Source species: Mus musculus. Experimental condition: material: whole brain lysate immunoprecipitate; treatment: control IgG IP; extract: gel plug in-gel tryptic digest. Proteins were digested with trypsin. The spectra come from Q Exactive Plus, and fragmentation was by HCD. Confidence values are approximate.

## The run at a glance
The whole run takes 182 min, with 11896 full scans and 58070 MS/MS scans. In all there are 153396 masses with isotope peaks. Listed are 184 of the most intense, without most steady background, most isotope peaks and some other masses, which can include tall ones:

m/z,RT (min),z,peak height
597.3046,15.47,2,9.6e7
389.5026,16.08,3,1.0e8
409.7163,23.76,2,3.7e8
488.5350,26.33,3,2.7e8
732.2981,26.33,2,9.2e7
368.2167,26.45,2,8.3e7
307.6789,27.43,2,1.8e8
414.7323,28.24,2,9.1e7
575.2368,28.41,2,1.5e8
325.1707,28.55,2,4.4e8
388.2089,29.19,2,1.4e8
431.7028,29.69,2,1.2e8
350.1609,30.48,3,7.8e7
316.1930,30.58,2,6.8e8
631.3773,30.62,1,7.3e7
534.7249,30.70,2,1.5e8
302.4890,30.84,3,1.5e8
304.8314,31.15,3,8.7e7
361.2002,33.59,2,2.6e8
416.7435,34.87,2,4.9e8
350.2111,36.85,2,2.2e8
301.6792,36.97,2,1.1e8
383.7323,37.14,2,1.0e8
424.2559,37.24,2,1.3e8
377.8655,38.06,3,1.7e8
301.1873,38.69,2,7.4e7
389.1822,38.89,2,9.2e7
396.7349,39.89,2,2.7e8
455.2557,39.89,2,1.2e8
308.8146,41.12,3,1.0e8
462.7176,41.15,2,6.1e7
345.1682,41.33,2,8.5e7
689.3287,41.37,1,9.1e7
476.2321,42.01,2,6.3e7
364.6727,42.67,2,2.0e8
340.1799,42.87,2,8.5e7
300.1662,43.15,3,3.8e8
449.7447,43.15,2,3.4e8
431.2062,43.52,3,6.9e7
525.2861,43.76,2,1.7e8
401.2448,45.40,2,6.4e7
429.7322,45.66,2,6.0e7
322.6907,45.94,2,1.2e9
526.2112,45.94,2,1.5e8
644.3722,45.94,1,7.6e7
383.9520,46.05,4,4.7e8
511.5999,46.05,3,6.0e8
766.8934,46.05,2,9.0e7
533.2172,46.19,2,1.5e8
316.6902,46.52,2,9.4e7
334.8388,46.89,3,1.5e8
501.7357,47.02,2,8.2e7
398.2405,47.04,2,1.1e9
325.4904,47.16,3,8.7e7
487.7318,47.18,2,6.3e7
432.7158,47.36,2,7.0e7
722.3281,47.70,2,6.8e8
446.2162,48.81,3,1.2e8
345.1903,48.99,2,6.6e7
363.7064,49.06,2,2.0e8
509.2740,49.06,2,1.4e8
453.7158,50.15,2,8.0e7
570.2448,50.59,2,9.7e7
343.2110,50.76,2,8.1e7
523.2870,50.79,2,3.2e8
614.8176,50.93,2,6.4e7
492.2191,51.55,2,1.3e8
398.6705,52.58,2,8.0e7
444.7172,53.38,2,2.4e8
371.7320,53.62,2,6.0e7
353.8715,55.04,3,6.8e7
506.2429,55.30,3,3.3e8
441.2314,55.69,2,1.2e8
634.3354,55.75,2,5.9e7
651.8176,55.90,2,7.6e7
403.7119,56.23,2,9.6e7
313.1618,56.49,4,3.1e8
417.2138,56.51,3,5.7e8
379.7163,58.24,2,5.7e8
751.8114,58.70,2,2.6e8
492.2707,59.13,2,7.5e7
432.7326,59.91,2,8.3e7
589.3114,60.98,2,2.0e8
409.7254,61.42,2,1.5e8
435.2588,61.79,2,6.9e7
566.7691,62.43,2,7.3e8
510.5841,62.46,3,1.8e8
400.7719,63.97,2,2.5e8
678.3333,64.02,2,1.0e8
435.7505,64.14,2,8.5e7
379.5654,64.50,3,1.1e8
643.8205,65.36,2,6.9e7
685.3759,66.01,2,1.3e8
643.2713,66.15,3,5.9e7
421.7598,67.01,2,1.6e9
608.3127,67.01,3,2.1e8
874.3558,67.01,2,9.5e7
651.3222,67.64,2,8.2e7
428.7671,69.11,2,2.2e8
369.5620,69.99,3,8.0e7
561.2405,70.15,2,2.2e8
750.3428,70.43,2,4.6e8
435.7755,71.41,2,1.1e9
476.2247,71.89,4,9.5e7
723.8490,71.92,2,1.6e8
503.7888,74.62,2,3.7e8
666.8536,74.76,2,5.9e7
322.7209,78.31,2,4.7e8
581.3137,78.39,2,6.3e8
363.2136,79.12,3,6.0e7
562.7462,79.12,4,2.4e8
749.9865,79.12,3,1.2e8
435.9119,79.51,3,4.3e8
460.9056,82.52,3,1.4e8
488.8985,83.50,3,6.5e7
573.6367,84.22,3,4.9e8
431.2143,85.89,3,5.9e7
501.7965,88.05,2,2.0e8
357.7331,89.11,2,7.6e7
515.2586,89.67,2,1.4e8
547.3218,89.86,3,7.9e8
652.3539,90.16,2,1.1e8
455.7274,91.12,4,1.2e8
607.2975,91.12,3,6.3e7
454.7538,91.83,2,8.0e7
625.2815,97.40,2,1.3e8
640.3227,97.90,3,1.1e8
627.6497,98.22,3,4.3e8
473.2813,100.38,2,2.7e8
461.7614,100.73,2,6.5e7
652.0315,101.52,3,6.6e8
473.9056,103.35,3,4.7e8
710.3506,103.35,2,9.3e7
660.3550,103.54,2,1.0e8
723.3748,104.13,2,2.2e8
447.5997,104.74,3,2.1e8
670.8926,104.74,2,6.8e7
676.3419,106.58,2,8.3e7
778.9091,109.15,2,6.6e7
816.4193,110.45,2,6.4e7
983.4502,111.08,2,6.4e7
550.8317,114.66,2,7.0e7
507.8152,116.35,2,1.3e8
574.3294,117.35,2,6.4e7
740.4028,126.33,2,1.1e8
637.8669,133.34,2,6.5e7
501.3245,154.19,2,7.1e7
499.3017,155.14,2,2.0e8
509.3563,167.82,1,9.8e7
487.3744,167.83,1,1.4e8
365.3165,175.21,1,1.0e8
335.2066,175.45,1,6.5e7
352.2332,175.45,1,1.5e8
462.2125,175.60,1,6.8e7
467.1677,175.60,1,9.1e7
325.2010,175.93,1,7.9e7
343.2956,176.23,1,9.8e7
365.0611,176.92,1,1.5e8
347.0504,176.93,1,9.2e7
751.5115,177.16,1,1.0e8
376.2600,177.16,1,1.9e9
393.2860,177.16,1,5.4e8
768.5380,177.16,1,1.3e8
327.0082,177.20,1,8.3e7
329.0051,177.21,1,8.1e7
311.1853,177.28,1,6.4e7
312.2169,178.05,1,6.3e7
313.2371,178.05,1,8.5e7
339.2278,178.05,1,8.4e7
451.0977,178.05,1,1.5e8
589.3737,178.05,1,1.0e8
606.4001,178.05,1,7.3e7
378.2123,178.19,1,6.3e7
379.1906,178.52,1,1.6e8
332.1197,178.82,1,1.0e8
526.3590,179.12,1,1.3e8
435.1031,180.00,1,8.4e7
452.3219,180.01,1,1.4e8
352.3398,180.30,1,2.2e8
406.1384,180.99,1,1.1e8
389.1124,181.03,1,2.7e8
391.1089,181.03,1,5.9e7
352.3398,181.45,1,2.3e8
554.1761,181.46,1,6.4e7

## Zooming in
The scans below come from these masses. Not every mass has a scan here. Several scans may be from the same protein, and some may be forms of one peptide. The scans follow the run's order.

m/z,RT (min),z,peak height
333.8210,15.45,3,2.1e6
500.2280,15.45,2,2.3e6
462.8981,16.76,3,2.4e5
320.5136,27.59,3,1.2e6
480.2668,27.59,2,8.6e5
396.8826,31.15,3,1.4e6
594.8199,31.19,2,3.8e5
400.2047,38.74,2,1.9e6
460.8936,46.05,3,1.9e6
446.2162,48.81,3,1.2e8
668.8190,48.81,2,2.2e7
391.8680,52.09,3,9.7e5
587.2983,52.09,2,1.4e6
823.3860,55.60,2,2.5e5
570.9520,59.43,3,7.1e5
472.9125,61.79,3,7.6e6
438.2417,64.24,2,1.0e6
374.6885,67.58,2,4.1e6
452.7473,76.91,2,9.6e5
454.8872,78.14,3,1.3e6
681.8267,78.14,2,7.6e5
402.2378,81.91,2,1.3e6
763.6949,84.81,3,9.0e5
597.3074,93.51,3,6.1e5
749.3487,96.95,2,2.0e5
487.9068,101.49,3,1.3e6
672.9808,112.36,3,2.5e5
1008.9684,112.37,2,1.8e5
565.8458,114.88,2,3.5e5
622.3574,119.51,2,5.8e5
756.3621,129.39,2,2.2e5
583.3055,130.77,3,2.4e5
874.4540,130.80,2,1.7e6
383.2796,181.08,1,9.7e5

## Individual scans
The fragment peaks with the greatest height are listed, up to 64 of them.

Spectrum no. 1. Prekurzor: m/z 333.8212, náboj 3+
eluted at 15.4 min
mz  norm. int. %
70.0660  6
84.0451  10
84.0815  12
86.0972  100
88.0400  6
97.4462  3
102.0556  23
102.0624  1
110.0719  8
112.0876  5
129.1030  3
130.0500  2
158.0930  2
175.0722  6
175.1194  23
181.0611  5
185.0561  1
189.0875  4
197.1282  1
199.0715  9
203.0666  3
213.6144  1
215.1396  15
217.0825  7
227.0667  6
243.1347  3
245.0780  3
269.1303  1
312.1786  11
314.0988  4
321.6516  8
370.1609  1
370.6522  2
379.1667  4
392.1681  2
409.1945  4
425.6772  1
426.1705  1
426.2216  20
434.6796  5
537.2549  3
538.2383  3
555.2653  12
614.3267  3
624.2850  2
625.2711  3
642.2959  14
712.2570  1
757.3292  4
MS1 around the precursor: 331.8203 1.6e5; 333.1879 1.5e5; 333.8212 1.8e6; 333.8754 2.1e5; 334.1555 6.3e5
Possible identities:
1. LEDSENHR (confidence 99%)
From: Rho guanine nucleotide exchange factor 7 (Arhgef7, Q9ES28)
Annotation: immonium E-H2O at 84.0451 | immonium L/I at 86.0972 | immonium D at 88.0400 | immonium E at 102.0556 | immonium H at 110.0719 | immonium R-NH3 at 112.0876 | y_1-NH3 at 158.0930 | int(DS-CO) at 175.0722 | y_1 at 175.1194 | int(DS-H2O) at 185.0561 | int(SE-CO) at 189.0875 | int(SE-H2O) at 199.0715 | int(DS) at 203.0666 | y_3(2+) at 213.6144 | a_2 at 215.1396 | int(SE) at 217.0825 | int(ED-H2O) at 227.0667 | b_2 at 243.1347 | int(ED) at 245.0780 | y_4-H2O(2+) at 269.1303 | y_2 at 312.1786 | y_5(2+) at 321.6516 | y_6-H2O(2+) at 370.1609 | y_6-NH3(2+) at 370.6522 | y_6(2+) at 379.1667 | y_3-NH3 at 409.1945 | y_3 at 426.2216 | y_7-H2O(2+) at 434.6796 | y_4-H2O at 537.2549 | y_4-NH3 at 538.2383 | y_4 at 555.2653 | y_5-H2O at 624.2850 | y_5-NH3 at 625.2711 | y_5 at 642.2959 | y_6 at 757.3292

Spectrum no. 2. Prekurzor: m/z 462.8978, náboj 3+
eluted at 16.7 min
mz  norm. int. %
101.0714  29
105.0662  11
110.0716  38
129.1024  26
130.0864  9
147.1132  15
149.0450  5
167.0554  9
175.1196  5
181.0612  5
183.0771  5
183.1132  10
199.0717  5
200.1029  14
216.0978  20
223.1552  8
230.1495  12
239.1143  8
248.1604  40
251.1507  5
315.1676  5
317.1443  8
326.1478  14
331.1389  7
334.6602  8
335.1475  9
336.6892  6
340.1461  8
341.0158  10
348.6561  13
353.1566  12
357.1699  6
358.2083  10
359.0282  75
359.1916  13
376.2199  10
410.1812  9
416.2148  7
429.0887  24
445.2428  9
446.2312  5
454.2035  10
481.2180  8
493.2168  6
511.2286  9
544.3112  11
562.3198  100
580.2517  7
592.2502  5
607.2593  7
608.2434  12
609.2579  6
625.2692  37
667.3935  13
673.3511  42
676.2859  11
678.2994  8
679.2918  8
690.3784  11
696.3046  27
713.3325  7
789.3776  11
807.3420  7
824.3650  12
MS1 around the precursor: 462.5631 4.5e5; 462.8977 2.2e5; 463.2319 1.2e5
Possible identities: no reliable match

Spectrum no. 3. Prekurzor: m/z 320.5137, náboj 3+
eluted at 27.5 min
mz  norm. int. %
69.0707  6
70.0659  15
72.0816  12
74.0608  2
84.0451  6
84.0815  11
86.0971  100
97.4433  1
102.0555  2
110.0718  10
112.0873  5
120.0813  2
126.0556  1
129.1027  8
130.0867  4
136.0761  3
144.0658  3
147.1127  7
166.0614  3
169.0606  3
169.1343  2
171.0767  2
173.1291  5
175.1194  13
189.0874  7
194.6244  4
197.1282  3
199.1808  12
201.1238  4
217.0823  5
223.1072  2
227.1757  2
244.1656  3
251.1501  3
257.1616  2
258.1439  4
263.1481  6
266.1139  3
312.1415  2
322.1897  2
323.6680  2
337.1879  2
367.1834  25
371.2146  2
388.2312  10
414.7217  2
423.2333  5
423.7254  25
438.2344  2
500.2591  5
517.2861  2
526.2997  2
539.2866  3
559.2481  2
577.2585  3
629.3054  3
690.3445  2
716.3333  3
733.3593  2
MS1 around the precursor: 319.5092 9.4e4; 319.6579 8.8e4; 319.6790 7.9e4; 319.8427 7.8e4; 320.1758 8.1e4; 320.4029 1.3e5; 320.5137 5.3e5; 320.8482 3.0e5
Possible identities:
1. ILSEEGRR (confidence 99%)
From: Voltage-gated potassium channel subunit beta-2 (Kcnab2, P62482)
Annotation: immonium E-H2O at 84.0451 | immonium L/I at 86.0971 | immonium E at 102.0555 | immonium R-NH3 at 112.0873 | int(LS-CO) at 173.1291 | y_1 at 175.1194 | int(SE-CO) at 189.0874 | y_3(2+) at 194.6244 | a_2 at 199.1808 | int(LS) at 201.1238 | int(SE) at 217.0823 | b_2 at 227.1757 | y_5(2+) at 323.6680 | y_6(2+) at 367.1834 | y_3-NH3 at 371.2146 | y_7-H2O(2+) at 414.7217 | y_7(2+) at 423.7254 | y_4-NH3 at 500.2591 | y_4 at 517.2861 | y_6-NH3 at 716.3333 | y_6 at 733.3593

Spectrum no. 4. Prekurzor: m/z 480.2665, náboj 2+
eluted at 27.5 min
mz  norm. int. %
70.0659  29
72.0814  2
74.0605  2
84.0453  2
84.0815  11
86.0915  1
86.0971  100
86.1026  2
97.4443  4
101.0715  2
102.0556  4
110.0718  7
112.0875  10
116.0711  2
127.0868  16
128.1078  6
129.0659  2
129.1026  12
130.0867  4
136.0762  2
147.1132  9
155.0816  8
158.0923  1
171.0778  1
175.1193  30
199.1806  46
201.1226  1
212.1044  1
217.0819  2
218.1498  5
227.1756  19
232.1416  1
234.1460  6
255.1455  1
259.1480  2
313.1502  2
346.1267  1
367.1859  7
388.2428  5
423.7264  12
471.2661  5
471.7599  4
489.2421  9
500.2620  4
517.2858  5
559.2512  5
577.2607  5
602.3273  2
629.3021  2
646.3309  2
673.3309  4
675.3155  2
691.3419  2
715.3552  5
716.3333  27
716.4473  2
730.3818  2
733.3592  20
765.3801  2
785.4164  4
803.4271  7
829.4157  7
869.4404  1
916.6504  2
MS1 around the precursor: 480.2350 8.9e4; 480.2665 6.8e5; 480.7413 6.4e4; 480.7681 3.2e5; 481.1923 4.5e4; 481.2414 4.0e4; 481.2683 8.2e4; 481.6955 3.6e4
Same neutral mass as scan 3, in a different charge state and at about the same time. Shared peaks include scan 3's b_2, y_1, y_4, y_6, y_6(2+) and y_7(2+).
Possible identities:
1. ILSEEGRR (confidence 99%)
From: Voltage-gated potassium channel subunit beta-2 (Kcnab2, P62482)
Annotation: immonium E-H2O at 84.0453 | immonium L/I at 86.0971 | immonium E at 102.0556 | immonium R-NH3 at 112.0875 | y_1-NH3 at 158.0923 | y_1 at 175.1193 | a_2 at 199.1806 | int(LS) at 201.1226 | int(SE) at 217.0819 | b_2 at 227.1756 | y_4(2+) at 259.1480 | int(SEE) at 346.1267 | y_6(2+) at 367.1859 | y_3 at 388.2428 | y_7(2+) at 423.7264 | precursor-H2O(2+) at 471.2661 | precursor-NH3(2+) at 471.7599 | y_4-NH3 at 500.2620 | y_4 at 517.2858 | y_5 at 646.3309 | y_6-H2O at 715.3552 | y_6-NH3 at 716.3333 | y_6 at 733.3592 | b_7 at 785.4164 | y_7-NH3 at 829.4157

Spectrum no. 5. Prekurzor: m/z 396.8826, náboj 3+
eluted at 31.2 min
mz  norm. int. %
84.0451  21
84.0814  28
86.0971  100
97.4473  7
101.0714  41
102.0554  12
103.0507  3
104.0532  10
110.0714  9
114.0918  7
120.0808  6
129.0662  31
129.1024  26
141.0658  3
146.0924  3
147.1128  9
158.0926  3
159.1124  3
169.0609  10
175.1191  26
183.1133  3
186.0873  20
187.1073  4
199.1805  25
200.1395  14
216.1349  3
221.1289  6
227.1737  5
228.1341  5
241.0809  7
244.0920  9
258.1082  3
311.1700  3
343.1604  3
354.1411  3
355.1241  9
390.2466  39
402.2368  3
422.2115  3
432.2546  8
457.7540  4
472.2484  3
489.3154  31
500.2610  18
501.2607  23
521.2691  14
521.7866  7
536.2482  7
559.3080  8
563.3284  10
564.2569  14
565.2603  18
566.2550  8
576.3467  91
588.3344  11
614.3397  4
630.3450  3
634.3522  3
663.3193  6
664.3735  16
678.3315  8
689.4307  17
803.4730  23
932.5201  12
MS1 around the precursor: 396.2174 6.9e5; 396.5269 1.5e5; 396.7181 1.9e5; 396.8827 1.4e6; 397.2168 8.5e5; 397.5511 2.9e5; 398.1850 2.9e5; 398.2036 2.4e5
Possible identities:
1. AGQENISVSKR (confidence 99%)
From: Sodium/potassium-transporting ATPase subunit alpha-2 (Atp1a2, Q6PIE5)
Annotation: immonium E-H2O at 84.0451 | immonium K-NH3 at 84.0814 | immonium L/I at 86.0971 | a_2 at 101.0714 | immonium E at 102.0554 | b_2 at 129.0662 | y_1-NH3 at 158.0926 | int(SV-CO) at 159.1124 | y_1 at 175.1191 | int(GQ) at 186.0873 | int(SV) at 187.1073 | int(NI-CO) at 200.1395 | int(SK) at 216.1349 | int(NI) at 228.1341 | int(EN) at 244.0920 | int(QE) at 258.1082 | y_3 at 390.2466 | y_7(2+) at 402.2368 | y_8-H2O(2+) at 457.7540 | y_4 at 489.3154 | y_9-H2O(2+) at 521.7866 | y_10(2+) at 559.3080 | y_5 at 576.3467 | y_6 at 689.4307 | y_7 at 803.4730 | y_8 at 932.5201

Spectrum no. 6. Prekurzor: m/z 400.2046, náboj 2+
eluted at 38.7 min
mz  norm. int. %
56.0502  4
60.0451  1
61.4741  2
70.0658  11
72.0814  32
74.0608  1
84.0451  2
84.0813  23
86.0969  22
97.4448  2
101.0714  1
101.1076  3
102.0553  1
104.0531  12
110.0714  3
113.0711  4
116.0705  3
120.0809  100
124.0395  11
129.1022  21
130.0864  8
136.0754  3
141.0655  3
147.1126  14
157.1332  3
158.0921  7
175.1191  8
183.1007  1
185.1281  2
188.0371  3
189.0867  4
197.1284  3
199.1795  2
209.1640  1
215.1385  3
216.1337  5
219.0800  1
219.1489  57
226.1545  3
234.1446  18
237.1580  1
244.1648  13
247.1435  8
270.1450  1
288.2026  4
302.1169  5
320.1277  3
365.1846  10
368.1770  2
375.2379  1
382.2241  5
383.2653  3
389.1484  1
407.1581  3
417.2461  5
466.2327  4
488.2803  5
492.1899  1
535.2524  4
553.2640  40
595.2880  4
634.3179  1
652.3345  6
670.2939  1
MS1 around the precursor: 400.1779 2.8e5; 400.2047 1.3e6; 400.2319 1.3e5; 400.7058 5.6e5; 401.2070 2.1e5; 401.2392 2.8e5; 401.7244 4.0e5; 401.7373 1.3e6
Possible identities:
1. FVSTMSK (confidence 99%)
From: PRKCA-binding protein (Pick1, Q62083)
Annotation: immonium S at 60.0451 | immonium V at 72.0814 | immonium T at 74.0608 | immonium K-NH3 at 84.0813 | immonium K at 101.1076 | immonium M at 104.0531 | immonium F at 120.0809 | y_1-H2O at 129.1022 | y_1-NH3 at 130.0864 | y_1 at 147.1126 | int(ST) at 189.0867 | y_2-H2O at 216.1337 | int(MS) at 219.0800 | a_2 at 219.1489 | y_2 at 234.1446 | b_2 at 247.1435 | int(STM-H2O) at 302.1169 | int(STM) at 320.1277 | y_3 at 365.1846 | int(STMS) at 407.1581 | y_4 at 466.2327 | y_5-H2O at 535.2524 | y_5 at 553.2640 | y_6-H2O at 634.3179 | y_6 at 652.3345

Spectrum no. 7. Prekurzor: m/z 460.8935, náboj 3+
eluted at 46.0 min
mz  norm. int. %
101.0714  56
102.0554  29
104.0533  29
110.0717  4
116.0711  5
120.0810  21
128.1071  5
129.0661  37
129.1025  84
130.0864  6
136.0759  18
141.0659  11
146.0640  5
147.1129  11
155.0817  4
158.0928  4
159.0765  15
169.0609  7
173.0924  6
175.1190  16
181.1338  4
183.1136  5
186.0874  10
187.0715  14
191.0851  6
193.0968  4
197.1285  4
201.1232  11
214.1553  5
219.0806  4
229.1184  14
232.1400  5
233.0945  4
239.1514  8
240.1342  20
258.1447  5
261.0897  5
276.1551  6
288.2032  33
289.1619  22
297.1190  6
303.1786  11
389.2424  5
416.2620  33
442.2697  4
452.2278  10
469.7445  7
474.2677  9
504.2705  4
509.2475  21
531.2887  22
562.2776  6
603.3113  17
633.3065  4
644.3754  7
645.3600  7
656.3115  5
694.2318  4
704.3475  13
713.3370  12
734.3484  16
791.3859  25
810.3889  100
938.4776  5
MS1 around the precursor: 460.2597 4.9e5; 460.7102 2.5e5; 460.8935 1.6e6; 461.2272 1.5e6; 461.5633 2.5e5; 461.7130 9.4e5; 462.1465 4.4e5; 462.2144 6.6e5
Possible identities:
1. GAEGQKPGFGYGGR (confidence 99%)
From: Isoform 4 of Myelin basic protein (Mbp, P04370-4) (or a close relative)
Annotation: a_2 at 101.0714 | immonium E at 102.0554 | immonium F at 120.0810 | b_2 at 129.0661 | immonium Y at 136.0759 | y_1-NH3 at 158.0928 | y_1 at 175.1190 | y_2 at 232.1400 | y_3 at 289.1619 | b_4-H2O at 297.1190 | y_4 at 452.2278 | y_9(2+) at 469.7445 | y_5 at 509.2475 | y_11(2+) at 562.2776 | y_6 at 656.3115 | y_7 at 713.3370 | y_8 at 810.3889 | y_9 at 938.4776

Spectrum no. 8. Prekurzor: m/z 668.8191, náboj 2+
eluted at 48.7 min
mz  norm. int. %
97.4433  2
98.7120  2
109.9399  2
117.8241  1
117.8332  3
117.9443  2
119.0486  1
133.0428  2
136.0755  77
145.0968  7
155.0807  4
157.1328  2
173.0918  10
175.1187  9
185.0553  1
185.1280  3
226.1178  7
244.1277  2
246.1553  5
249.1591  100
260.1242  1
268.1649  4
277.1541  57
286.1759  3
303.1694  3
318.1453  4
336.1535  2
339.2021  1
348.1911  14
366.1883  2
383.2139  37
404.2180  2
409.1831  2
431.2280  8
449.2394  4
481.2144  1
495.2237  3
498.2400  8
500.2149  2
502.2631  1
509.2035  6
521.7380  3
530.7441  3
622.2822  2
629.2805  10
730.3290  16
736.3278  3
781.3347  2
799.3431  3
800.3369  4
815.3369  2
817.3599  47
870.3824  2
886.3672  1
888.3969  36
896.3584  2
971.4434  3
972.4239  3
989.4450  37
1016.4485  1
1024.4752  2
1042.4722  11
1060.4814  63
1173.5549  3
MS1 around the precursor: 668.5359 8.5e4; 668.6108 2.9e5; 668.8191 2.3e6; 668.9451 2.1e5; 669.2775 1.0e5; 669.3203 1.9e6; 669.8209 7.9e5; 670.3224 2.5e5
Possible identities:
1. YLATASTMDHAR (confidence 99%)
From: Isoform 4 of Myelin basic protein (Mbp, P04370-4) (or a close relative)
Annotation: immonium Y at 136.0755 | int(AT-CO) at 145.0968 | int(AT-H2O) at 155.0807 | int(LA-CO) at 157.1328 | int(AT) at 173.0918 | y_1 at 175.1187 | int(LA) at 185.1280 | int(ATA-H2O) at 226.1178 | int(ATA) at 244.1277 | y_2 at 246.1553 | a_2 at 249.1591 | int(TAS) at 260.1242 | int(LAT-H2O) at 268.1649 | b_2 at 277.1541 | int(LAT) at 286.1759 | b_3 at 348.1911 | y_3-NH3 at 366.1883 | y_3 at 383.2139 | y_7(2+) at 409.1831 | b_4-H2O at 431.2280 | b_4 at 449.2394 | y_4-NH3 at 481.2144 | y_9(2+) at 495.2237 | y_4 at 498.2400 | b_5-H2O at 502.2631 | y_10-H2O(2+) at 521.7380 | y_10(2+) at 530.7441 | y_5 at 629.2805 | y_6 at 730.3290 | y_7-H2O at 799.3431 | y_7-NH3 at 800.3369 | y_7 at 817.3599 | y_8-H2O at 870.3824 | y_8 at 888.3969 | y_9-NH3 at 972.4239 | y_9 at 989.4450 | y_10-H2O at 1042.4722 | y_10 at 1060.4814 | y_11 at 1173.5549
Probably mixed in: DDQNPHSSNIC(cam)NISC(cam)DK, charge 3, m/z 668.61; its peaks: y_4 at 509.2035 | y_5 at 622.2822 | y_6 at 736.3278 | y_7 at 896.3584

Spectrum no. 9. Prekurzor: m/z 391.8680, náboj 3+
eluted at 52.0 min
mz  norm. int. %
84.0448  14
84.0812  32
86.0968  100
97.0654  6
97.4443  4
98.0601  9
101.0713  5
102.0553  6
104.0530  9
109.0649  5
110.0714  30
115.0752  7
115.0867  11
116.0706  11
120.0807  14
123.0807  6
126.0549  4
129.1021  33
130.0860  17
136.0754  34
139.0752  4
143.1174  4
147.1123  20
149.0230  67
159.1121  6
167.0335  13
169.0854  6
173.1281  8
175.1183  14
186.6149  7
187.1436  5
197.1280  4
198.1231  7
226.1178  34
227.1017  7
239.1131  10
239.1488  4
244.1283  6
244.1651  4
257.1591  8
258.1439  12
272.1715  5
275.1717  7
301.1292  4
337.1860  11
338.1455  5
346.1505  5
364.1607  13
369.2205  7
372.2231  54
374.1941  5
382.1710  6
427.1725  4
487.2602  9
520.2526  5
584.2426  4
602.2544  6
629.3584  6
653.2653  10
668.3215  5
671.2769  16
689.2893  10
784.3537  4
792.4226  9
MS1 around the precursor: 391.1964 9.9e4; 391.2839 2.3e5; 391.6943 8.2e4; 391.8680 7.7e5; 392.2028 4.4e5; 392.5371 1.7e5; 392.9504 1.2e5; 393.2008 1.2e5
Possible identities:
1. (ac)-TTHYGSLPQK (confidence 85%)
From: Isoform 4 of Myelin basic protein (Mbp, P04370-4) (or a close relative)
Annotation: immonium Q-NH3 at 84.0448 | immonium K-NH3 at 84.0812 | immonium L/I at 86.0968 | immonium Q at 101.0713 | immonium H at 110.0714 | a_1 at 116.0706 | y_1-H2O at 129.1021 | y_1-NH3 at 130.0860 | immonium Y at 136.0754 | y_1 at 147.1123 | y_3(2+) at 186.6149 | int(PQ-CO) at 198.1231 | int(PQ) at 226.1178 | b_2-H2O at 227.1017 | int(TH) at 239.1131 | y_2-H2O at 257.1591 | y_2-NH3 at 258.1439 | y_2 at 275.1717 | int(HY) at 301.1292 | b_3-H2O at 364.1607 | y_3 at 372.2231 | b_3 at 382.1710 | b_5-H2O at 584.2426 | b_5 at 602.2544 | y_6 at 629.3584 | b_6-H2O at 671.2769 | b_6 at 689.2893 | b_7-H2O at 784.3537 | y_7 at 792.4226

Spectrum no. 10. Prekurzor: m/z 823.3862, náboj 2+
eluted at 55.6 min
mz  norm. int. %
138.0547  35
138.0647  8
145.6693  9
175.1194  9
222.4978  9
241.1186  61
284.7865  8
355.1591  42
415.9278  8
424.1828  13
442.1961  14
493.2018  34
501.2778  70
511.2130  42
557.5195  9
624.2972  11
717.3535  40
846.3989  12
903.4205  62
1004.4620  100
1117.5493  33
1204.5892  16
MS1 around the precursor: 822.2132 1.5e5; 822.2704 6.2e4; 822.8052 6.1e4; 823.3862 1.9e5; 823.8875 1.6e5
Possible identities:
1. (+26)-VDNSSLTGESEPQTR (confidence 90%)
From: Sodium/potassium-transporting ATPase subunit alpha-2 (Atp1a2, Q6PIE5) (or a close relative)
Annotation: y_1 at 175.1194 | b_2 at 241.1186 | b_3 at 355.1591 | b_4-H2O at 424.1828 | b_4 at 442.1961 | y_4 at 501.2778 | b_5-H2O at 511.2130 | b_6-H2O at 624.2972 | y_6 at 717.3535 | y_7 at 846.3989 | y_8 at 903.4205 | y_9 at 1004.4620 | y_10 at 1117.5493 | y_11 at 1204.5892

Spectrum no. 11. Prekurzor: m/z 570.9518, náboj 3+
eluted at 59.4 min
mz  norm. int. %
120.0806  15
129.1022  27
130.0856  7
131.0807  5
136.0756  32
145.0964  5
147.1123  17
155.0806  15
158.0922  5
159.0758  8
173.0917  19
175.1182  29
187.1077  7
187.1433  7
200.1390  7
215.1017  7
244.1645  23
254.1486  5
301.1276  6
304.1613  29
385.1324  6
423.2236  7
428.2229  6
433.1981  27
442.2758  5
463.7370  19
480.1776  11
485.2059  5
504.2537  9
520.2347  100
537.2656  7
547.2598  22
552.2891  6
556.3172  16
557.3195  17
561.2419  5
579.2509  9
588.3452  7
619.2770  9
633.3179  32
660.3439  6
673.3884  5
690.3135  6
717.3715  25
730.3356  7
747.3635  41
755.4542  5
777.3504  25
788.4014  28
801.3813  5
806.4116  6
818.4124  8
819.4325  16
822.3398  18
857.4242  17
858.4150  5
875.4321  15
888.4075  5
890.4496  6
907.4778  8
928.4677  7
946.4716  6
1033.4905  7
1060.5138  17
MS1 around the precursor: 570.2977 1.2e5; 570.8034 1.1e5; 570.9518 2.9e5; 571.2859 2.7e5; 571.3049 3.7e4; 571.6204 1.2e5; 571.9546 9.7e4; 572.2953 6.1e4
Possible identities:
1. EAVQHLGASANLSEER (confidence 99%)
From: COMM domain-containing protein 5 (Commd5, Q8R395)
Annotation: int(AS-CO) at 131.0807 | y_1-NH3 at 158.0922 | int(AS) at 159.0758 | a_2 at 173.0917 | y_1 at 175.1182 | y_2 at 304.1613 | y_3 at 433.1981 | y_14(3+) at 504.2537 | y_4 at 520.2347 | b_5-H2O at 547.2598 | y_5 at 633.3179 | b_6-H2O at 660.3439 | b_7-H2O at 717.3715 | y_6-NH3 at 730.3356 | y_6 at 747.3635 | b_8-H2O at 788.4014 | y_7-NH3 at 801.3813 | b_8 at 806.4116 | b_9-H2O at 875.4321 | y_8-NH3 at 888.4075 | b_10-H2O at 946.4716 | y_10 at 1033.4905 | b_11-H2O at 1060.5138

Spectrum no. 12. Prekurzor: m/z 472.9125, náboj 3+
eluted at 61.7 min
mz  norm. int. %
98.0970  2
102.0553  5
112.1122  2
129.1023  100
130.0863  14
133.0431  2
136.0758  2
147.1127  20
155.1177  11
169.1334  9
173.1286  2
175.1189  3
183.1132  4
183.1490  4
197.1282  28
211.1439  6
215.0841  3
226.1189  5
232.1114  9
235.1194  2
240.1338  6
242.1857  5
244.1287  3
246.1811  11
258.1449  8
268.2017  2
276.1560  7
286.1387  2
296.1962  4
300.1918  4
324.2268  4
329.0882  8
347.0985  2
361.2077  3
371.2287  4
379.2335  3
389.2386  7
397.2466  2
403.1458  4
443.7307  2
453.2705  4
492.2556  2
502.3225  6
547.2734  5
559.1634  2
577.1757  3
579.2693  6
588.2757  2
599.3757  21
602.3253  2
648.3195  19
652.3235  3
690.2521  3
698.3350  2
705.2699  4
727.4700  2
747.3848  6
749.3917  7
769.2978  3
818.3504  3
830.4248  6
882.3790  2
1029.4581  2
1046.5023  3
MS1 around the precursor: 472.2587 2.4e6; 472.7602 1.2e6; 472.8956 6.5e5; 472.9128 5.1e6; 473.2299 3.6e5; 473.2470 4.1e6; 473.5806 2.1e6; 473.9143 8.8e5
Possible identities: none found

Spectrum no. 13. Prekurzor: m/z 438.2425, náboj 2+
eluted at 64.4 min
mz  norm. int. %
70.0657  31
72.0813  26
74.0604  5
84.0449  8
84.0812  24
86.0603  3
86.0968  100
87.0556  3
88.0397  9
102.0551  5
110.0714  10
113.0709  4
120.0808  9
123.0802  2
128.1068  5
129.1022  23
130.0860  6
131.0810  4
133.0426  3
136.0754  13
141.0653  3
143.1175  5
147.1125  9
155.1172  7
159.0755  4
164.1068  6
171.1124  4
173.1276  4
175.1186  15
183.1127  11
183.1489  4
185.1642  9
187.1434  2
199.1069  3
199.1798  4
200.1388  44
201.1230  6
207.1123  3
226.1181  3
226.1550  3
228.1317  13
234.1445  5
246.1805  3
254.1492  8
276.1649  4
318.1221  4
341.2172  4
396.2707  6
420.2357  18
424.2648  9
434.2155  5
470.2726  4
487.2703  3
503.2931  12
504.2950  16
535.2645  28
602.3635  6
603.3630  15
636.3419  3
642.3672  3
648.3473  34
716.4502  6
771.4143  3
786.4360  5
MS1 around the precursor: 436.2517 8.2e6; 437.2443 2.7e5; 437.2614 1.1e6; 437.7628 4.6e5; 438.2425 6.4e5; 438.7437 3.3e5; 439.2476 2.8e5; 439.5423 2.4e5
Possible identities:
1. NLITVC(cam)R (confidence 90%)
From: RUN domain-containing protein 3A (Rundc3a, O08576) (or a close relative)
Annotation: immonium V at 72.0813 | immonium T at 74.0604 | immonium L/I at 86.0968 | a_1 at 87.0556 | immonium C(cam) at 133.0426 | int(TV-CO) at 173.1276 | y_1 at 175.1186 | int(TV-H2O) at 183.1127 | a_2 at 200.1388 | int(TV) at 201.1230 | b_2 at 228.1317 | y_2-NH3 at 318.1221 | b_3 at 341.2172 | y_3 at 434.2155 | y_4 at 535.2645 | y_5 at 648.3473

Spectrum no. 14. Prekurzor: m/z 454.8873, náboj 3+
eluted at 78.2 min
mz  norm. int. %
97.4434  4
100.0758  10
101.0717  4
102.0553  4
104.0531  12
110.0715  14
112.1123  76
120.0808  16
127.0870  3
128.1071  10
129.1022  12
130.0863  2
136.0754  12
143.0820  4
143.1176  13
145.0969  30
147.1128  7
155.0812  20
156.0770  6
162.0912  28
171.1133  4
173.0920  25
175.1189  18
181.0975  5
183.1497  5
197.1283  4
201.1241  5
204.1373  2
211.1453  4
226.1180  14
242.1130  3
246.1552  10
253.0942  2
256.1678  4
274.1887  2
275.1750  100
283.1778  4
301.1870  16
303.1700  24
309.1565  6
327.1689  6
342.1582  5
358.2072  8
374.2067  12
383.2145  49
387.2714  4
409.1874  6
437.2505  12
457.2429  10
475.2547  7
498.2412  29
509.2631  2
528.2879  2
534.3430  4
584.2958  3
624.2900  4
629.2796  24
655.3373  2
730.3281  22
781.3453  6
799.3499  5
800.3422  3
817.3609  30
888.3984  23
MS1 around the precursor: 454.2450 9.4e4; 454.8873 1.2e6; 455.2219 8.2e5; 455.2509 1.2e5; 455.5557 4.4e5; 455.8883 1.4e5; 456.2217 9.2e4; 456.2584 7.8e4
Compared with scan 8, this peptide measures about 26.02 Da heavier. Shared peaks include that scan's y_2, y_3, y_4, y_5, y_6, y_7, y_7(2+) and y_8. Moved by the same mass: scan 8's b_2 to 303.1700, b_3 to 374.2067, b_4 to 475.2547.
Possible identities:
1. (+26)-YLATASTMDHAR (confidence 90%)
From: Isoform 4 of Myelin basic protein (Mbp, P04370-4) (or a close relative)
Annotation: immonium M at 104.0531 | immonium H at 110.0715 | immonium Y at 136.0754 | int(AT-CO) at 145.0969 | int(AT-H2O) at 155.0812 | a_1 at 162.0912 | int(AT) at 173.0920 | y_1 at 175.1189 | y_2 at 246.1552 | int(DH) at 253.0942 | a_2 at 275.1750 | b_2 at 303.1700 | b_3 at 374.2067 | y_3 at 383.2145 | y_7(2+) at 409.1874 | b_4-H2O at 457.2429 | b_4 at 475.2547 | y_4 at 498.2412 | y_5 at 629.2796 | y_6 at 730.3281 | y_7-H2O at 799.3499 | y_7-NH3 at 800.3422 | y_7 at 817.3609 | y_8 at 888.3984

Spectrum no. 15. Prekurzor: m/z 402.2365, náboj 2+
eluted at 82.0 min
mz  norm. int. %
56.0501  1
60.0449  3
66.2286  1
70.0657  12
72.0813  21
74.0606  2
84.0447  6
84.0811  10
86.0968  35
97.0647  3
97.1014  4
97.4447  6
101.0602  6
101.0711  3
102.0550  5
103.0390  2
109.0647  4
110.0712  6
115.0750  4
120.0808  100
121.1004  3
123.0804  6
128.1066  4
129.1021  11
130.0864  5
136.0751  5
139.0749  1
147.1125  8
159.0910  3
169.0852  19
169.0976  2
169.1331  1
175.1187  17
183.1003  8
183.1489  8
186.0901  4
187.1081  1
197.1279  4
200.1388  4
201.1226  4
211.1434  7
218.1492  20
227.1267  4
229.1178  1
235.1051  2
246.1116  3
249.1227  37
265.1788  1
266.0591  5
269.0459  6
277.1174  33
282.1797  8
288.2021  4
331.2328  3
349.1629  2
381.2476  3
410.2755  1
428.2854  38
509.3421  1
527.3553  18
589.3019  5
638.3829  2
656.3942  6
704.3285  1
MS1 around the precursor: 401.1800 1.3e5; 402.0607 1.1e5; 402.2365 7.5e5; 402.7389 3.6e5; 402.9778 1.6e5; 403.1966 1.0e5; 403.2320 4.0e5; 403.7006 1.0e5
Possible identities:
1. FEVPIAK (confidence 99%)
From: COMM domain-containing protein 5 (Commd5, Q8R395)
Annotation: immonium P at 70.0657 | immonium V at 72.0813 | immonium E-H2O at 84.0447 | immonium K-NH3 at 84.0811 | immonium L/I at 86.0968 | immonium E at 102.0550 | immonium F at 120.0808 | y_1-H2O at 129.1021 | y_1-NH3 at 130.0864 | y_1 at 147.1125 | int(VP-CO) at 169.1331 | int(PI-CO) at 183.1489 | int(VP) at 197.1279 | y_2-H2O at 200.1388 | y_2-NH3 at 201.1226 | int(PI) at 211.1434 | y_2 at 218.1492 | int(EV) at 229.1178 | a_2 at 249.1227 | b_2 at 277.1174 | int(PIA) at 282.1797 | y_3 at 331.2328 | int(VPIA) at 381.2476 | y_4-H2O at 410.2755 | y_4 at 428.2854 | y_5 at 527.3553 | y_6-H2O at 638.3829 | y_6 at 656.3942

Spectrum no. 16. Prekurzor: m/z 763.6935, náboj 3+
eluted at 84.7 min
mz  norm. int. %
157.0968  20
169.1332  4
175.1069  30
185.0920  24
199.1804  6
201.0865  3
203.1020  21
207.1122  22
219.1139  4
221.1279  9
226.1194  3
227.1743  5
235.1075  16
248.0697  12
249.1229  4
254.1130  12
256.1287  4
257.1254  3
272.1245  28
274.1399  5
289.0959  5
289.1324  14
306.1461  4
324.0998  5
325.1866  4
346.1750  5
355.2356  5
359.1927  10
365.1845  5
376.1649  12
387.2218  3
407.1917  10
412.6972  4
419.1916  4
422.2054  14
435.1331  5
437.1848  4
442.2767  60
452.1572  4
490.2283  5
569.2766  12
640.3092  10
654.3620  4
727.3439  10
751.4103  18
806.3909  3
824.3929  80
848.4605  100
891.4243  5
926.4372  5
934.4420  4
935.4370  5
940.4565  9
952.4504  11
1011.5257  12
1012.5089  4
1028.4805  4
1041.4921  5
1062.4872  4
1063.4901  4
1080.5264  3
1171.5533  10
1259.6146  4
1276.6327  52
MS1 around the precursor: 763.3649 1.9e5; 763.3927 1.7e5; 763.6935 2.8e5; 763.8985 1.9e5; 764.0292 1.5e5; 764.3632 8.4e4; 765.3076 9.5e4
Possible identities: no peptide assigned
Several fragments fit a peptide of similar m/z: LLQC(cam)YPPPDPAVR, charge 2, m/z 763.39; its peaks: b_2 at 227.1743 | b_3 at 355.2356 | y_4 at 442.2767 | y_7 at 751.4103 | y_8 at 848.4605 | y_9 at 1011.5257 | y_10 at 1171.5533

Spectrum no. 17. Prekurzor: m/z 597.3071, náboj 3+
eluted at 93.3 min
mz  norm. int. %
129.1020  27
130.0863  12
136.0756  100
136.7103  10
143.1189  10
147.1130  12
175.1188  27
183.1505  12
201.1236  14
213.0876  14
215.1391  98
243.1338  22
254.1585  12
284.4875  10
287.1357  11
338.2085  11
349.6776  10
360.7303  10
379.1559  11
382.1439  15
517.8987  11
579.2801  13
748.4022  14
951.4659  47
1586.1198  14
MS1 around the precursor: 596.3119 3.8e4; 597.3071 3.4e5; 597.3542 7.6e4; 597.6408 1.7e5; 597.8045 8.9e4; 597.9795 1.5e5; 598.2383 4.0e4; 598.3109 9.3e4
Possible identities: no peptide assigned

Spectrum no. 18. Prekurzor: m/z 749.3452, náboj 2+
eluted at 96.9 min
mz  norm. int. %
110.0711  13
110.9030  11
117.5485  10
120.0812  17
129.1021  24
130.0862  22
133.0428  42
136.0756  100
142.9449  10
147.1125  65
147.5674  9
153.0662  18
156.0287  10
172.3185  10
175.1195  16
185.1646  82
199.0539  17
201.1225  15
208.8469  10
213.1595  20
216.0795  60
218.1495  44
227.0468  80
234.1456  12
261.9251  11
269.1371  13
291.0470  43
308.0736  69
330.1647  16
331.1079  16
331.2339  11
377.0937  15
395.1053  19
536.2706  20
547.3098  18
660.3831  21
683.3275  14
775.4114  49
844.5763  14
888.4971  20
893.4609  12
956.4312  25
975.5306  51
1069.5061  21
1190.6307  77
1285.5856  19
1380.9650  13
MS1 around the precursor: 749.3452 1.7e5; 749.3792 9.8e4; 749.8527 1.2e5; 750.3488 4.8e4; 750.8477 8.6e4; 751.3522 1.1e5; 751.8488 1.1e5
Possible identities:
1. C(cam)M(ox)SQSLDLSELAK (confidence 90%)
From: ARF GTPase-activating protein GIT1 (Git1, Q68FF6)
Annotation: y_1-H2O at 129.1021 | y_1-NH3 at 130.0862 | a_1 at 133.0428 | y_1 at 147.1125 | y_2-NH3 at 201.1225 | y_2 at 218.1495 | b_2 at 308.0736 | int(LSE) at 330.1647 | b_3-CH4SO at 331.1079 | y_3 at 331.2339 | b_3-H2O at 377.0937 | b_3 at 395.1053 | y_5 at 547.3098 | y_6 at 660.3831 | y_7 at 775.4114 | y_8 at 888.4971 | y_9 at 975.5306 | y_11 at 1190.6307

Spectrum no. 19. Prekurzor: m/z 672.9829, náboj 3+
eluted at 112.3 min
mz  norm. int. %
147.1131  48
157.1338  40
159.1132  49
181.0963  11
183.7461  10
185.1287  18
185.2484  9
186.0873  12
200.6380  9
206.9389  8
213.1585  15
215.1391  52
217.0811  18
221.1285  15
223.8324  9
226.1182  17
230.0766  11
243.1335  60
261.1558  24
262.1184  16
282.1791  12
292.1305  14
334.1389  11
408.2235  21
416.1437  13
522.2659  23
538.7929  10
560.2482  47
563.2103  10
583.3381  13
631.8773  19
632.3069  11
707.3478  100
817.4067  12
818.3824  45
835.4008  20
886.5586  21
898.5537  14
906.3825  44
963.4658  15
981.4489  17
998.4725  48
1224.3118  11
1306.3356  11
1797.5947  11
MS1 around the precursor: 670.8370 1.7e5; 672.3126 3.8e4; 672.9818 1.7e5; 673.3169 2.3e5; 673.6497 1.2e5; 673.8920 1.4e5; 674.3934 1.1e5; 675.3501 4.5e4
Possible identities:
1. LETFDANDLYQGQNFNK (confidence 99%)
From: Rho guanine nucleotide exchange factor 7 (Arhgef7, Q9ES28)
Annotation: y_1 at 147.1131 | int(AN) at 186.0873 | a_2 at 215.1391 | int(ND) at 230.0766 | b_2 at 243.1335 | y_2 at 261.1558 | int(NF) at 262.1184 | int(YQ) at 292.1305 | int(FDA) at 334.1389 | y_3 at 408.2235 | int(DAND) at 416.1437 | y_4 at 522.2659 | y_6 at 707.3478 | y_7-NH3 at 818.3824 | y_7 at 835.4008 | b_8 at 906.3825 | y_8-NH3 at 981.4489 | y_8 at 998.4725

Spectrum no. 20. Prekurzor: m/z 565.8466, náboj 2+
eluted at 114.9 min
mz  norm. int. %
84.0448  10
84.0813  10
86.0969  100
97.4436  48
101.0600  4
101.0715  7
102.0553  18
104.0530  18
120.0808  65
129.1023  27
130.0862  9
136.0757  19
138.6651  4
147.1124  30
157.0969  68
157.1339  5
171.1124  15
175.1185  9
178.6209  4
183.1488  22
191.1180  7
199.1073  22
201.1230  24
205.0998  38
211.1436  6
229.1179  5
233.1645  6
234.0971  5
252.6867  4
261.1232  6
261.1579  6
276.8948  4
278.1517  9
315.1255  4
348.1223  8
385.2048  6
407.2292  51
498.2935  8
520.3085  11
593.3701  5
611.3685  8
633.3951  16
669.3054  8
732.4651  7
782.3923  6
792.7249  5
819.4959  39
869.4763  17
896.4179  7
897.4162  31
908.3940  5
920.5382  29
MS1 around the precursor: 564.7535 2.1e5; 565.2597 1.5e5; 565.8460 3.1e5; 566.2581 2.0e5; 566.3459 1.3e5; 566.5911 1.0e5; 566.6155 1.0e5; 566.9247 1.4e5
Possible identities:
1. LPTSVLLPYK (confidence 99%)
From: MMS19 nucleotide excision repair protein homolog (Mms19, Q9D071)
Annotation: immonium K-NH3 at 84.0813 | immonium L/I at 86.0969 | y_1-H2O at 129.1023 | y_1-NH3 at 130.0862 | immonium Y at 136.0757 | y_1 at 147.1124 | a_2 at 183.1488 | b_2 at 211.1436 | int(PTSV) at 385.2048 | y_3 at 407.2292 | b_5 at 498.2935 | y_4 at 520.3085 | b_6-H2O at 593.3701 | b_6 at 611.3685 | y_5 at 633.3951 | y_6 at 732.4651 | y_7 at 819.4959 | y_8 at 920.5382

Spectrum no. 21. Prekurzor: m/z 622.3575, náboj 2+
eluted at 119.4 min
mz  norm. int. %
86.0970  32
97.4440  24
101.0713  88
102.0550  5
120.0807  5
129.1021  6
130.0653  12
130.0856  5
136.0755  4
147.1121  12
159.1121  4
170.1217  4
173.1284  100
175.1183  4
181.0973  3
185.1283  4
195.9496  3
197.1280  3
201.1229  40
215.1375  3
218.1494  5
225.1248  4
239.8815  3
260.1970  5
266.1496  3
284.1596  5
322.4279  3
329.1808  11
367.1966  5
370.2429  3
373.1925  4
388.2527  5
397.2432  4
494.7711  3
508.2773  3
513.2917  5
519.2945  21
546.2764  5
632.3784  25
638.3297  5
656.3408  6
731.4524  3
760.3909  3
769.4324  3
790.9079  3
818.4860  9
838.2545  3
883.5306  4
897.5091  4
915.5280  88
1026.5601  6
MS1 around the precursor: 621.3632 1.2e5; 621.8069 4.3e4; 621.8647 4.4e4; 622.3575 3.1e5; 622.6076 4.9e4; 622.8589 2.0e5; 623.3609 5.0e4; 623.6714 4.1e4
Possible identities:
1. SLQPSVLMQLK (confidence 99%)
From: COMM domain-containing protein 5 (Commd5, Q8R395)
Annotation: immonium L/I at 86.0970 | immonium Q at 101.0713 | y_1-H2O at 129.1021 | y_1-NH3 at 130.0856 | y_1 at 147.1121 | a_2 at 173.1284 | b_2 at 201.1229 | y_2 at 260.1970 | int(PSV-H2O) at 266.1496 | int(PSV) at 284.1596 | b_3 at 329.1808 | y_3-H2O at 370.2429 | int(LMQ) at 373.1925 | y_3 at 388.2527 | int(PSVL) at 397.2432 | y_9-H2O(2+) at 513.2917 | y_4 at 519.2945 | y_5 at 632.3784 | int(PSVLMQ) at 656.3408 | y_6 at 731.4524 | y_7 at 818.4860 | y_8-H2O at 897.5091 | y_8 at 915.5280 | y_9-NH3 at 1026.5601

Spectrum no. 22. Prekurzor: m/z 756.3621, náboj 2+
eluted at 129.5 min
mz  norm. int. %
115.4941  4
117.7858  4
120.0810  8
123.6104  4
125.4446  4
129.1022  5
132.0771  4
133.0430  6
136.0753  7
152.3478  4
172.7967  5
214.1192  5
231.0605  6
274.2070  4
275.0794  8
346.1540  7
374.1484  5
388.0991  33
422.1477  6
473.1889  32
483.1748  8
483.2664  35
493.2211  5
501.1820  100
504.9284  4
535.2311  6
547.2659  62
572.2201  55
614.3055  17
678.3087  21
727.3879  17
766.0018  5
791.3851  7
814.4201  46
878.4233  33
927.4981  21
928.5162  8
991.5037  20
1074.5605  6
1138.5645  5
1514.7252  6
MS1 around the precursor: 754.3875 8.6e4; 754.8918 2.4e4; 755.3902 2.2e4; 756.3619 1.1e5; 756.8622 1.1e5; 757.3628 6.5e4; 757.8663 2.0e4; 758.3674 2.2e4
Possible identities:
1. VGGC(cam)FLSLMPQM(ox)R (confidence 99%)
From: Rho guanine nucleotide exchange factor 7 (Arhgef7, Q9ES28)
Annotation: immonium F at 120.0810 | a_2 at 129.1022 | immonium C(cam) at 133.0430 | b_3 at 214.1192 | int(GGC(cam)) at 275.0794 | a_4 at 346.1540 | b_4 at 374.1484 | int(GGC(cam)F) at 422.1477 | y_4-CH4SO at 483.2664 | y_4 at 547.2659 | y_5-CH4SO at 614.3055 | y_5 at 678.3087 | y_6-CH4SO at 727.3879 | y_6 at 791.3851 | y_7-CH4SO at 814.4201 | y_7 at 878.4233 | y_8 at 991.5037 | y_9 at 1138.5645

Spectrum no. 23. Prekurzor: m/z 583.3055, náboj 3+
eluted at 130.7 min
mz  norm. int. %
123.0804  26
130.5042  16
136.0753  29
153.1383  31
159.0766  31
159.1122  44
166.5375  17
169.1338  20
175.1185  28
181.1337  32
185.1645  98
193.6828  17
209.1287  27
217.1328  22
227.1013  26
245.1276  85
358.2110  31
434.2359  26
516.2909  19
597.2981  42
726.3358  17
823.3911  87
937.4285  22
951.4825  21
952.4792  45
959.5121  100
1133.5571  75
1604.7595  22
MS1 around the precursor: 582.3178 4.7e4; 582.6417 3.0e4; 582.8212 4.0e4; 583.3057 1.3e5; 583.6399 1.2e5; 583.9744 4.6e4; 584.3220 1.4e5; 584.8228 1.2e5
Possible identities:
1. SAVPFLPVNPEYSATR (confidence 99%)
From: ARF GTPase-activating protein GIT1 (Git1, Q68FF6)
Annotation: immonium Y at 136.0753 | b_2 at 159.0766 | y_1 at 175.1185 | int(PFL) at 358.2110 | y_4 at 434.2359 | y_5 at 597.2981 | y_6 at 726.3358 | y_7 at 823.3911 | y_8 at 937.4285 | y_10 at 1133.5571

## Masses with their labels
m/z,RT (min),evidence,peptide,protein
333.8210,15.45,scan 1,LEDSENHR,Arhgef7
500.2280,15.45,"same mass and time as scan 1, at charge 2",LEDSENHR,Arhgef7
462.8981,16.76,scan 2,no label,-
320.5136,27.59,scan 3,ILSEEGRR,Kcnab2
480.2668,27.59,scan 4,ILSEEGRR,Kcnab2
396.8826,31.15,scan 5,AGQENISVSKR,Atp1a2
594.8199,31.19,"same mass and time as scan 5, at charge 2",AGQENISVSKR,Atp1a2
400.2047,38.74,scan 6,FVSTMSK,Pick1
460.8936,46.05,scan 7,GAEGQKPGFGYGGR,Mbp (or a close relative)
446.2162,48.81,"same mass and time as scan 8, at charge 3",YLATASTMDHAR,Mbp (or a close relative)
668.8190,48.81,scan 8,YLATASTMDHAR,Mbp (or a close relative)
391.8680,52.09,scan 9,(ac)-TTHYGSLPQK,Mbp (or a close relative)
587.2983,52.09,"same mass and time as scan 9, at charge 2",(ac)-TTHYGSLPQK,Mbp (or a close relative)
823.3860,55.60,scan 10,(+26)-VDNSSLTGESEPQTR,Atp1a2 (or a close relative)
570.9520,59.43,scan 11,EAVQHLGASANLSEER,Commd5
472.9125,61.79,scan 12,no label,-
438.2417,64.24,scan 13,NLITVC(cam)R,Rundc3a (or a close relative)
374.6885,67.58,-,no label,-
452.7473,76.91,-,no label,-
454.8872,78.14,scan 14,(+26)-YLATASTMDHAR,Mbp (or a close relative)
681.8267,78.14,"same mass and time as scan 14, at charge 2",(+26)-YLATASTMDHAR,Mbp (or a close relative)
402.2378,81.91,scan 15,FEVPIAK,Commd5
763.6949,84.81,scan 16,no label,-
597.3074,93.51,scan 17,no label,-
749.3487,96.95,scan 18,C(cam)M(ox)SQSLDLSELAK,Git1
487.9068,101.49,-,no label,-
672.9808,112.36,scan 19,LETFDANDLYQGQNFNK,Arhgef7
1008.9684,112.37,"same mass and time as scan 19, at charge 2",LETFDANDLYQGQNFNK,Arhgef7
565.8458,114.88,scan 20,LPTSVLLPYK,Mms19
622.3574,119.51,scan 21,SLQPSVLMQLK,Commd5
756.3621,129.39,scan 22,VGGC(cam)FLSLMPQM(ox)R,Arhgef7
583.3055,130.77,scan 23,SAVPFLPVNPEYSATR,Git1
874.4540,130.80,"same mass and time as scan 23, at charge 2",SAVPFLPVNPEYSATR,Git1
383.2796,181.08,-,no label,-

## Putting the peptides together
- Scans 1, 19 and 22: 3 peptides of Rho guanine nucleotide exchange factor 7 (Arhgef7, Q9ES28). These scans cover residues 83-99, 325-337 and 515-522 of its 862 residues.
- Scans 5 and 10: 2 peptides of Sodium/potassium-transporting ATPase subunit alpha-2 (Atp1a2, Q6PIE5). These scans cover residues 211-225 and 433-443 of its 1020 residues. 1 of the peptides could also come from a close relative.
- Scans 7, 8, 9 and 14: 3 peptides of Isoform 4 of Myelin basic protein (Mbp, P04370-4). These scans cover residues 13-24, 89-98 and 141-154 of its 195 residues. Each could also come from a close relative.
- Scans 11, 15 and 21: 3 peptides of COMM domain-containing protein 5 (Commd5, Q8R395). These scans cover residues 66-81, 171-181 and 190-196 of its 224 residues.
- Scans 18 and 23: 2 peptides of ARF GTPase-activating protein GIT1 (Git1, Q68FF6). These scans cover residues 259-271 and 319-334 of its 770 residues.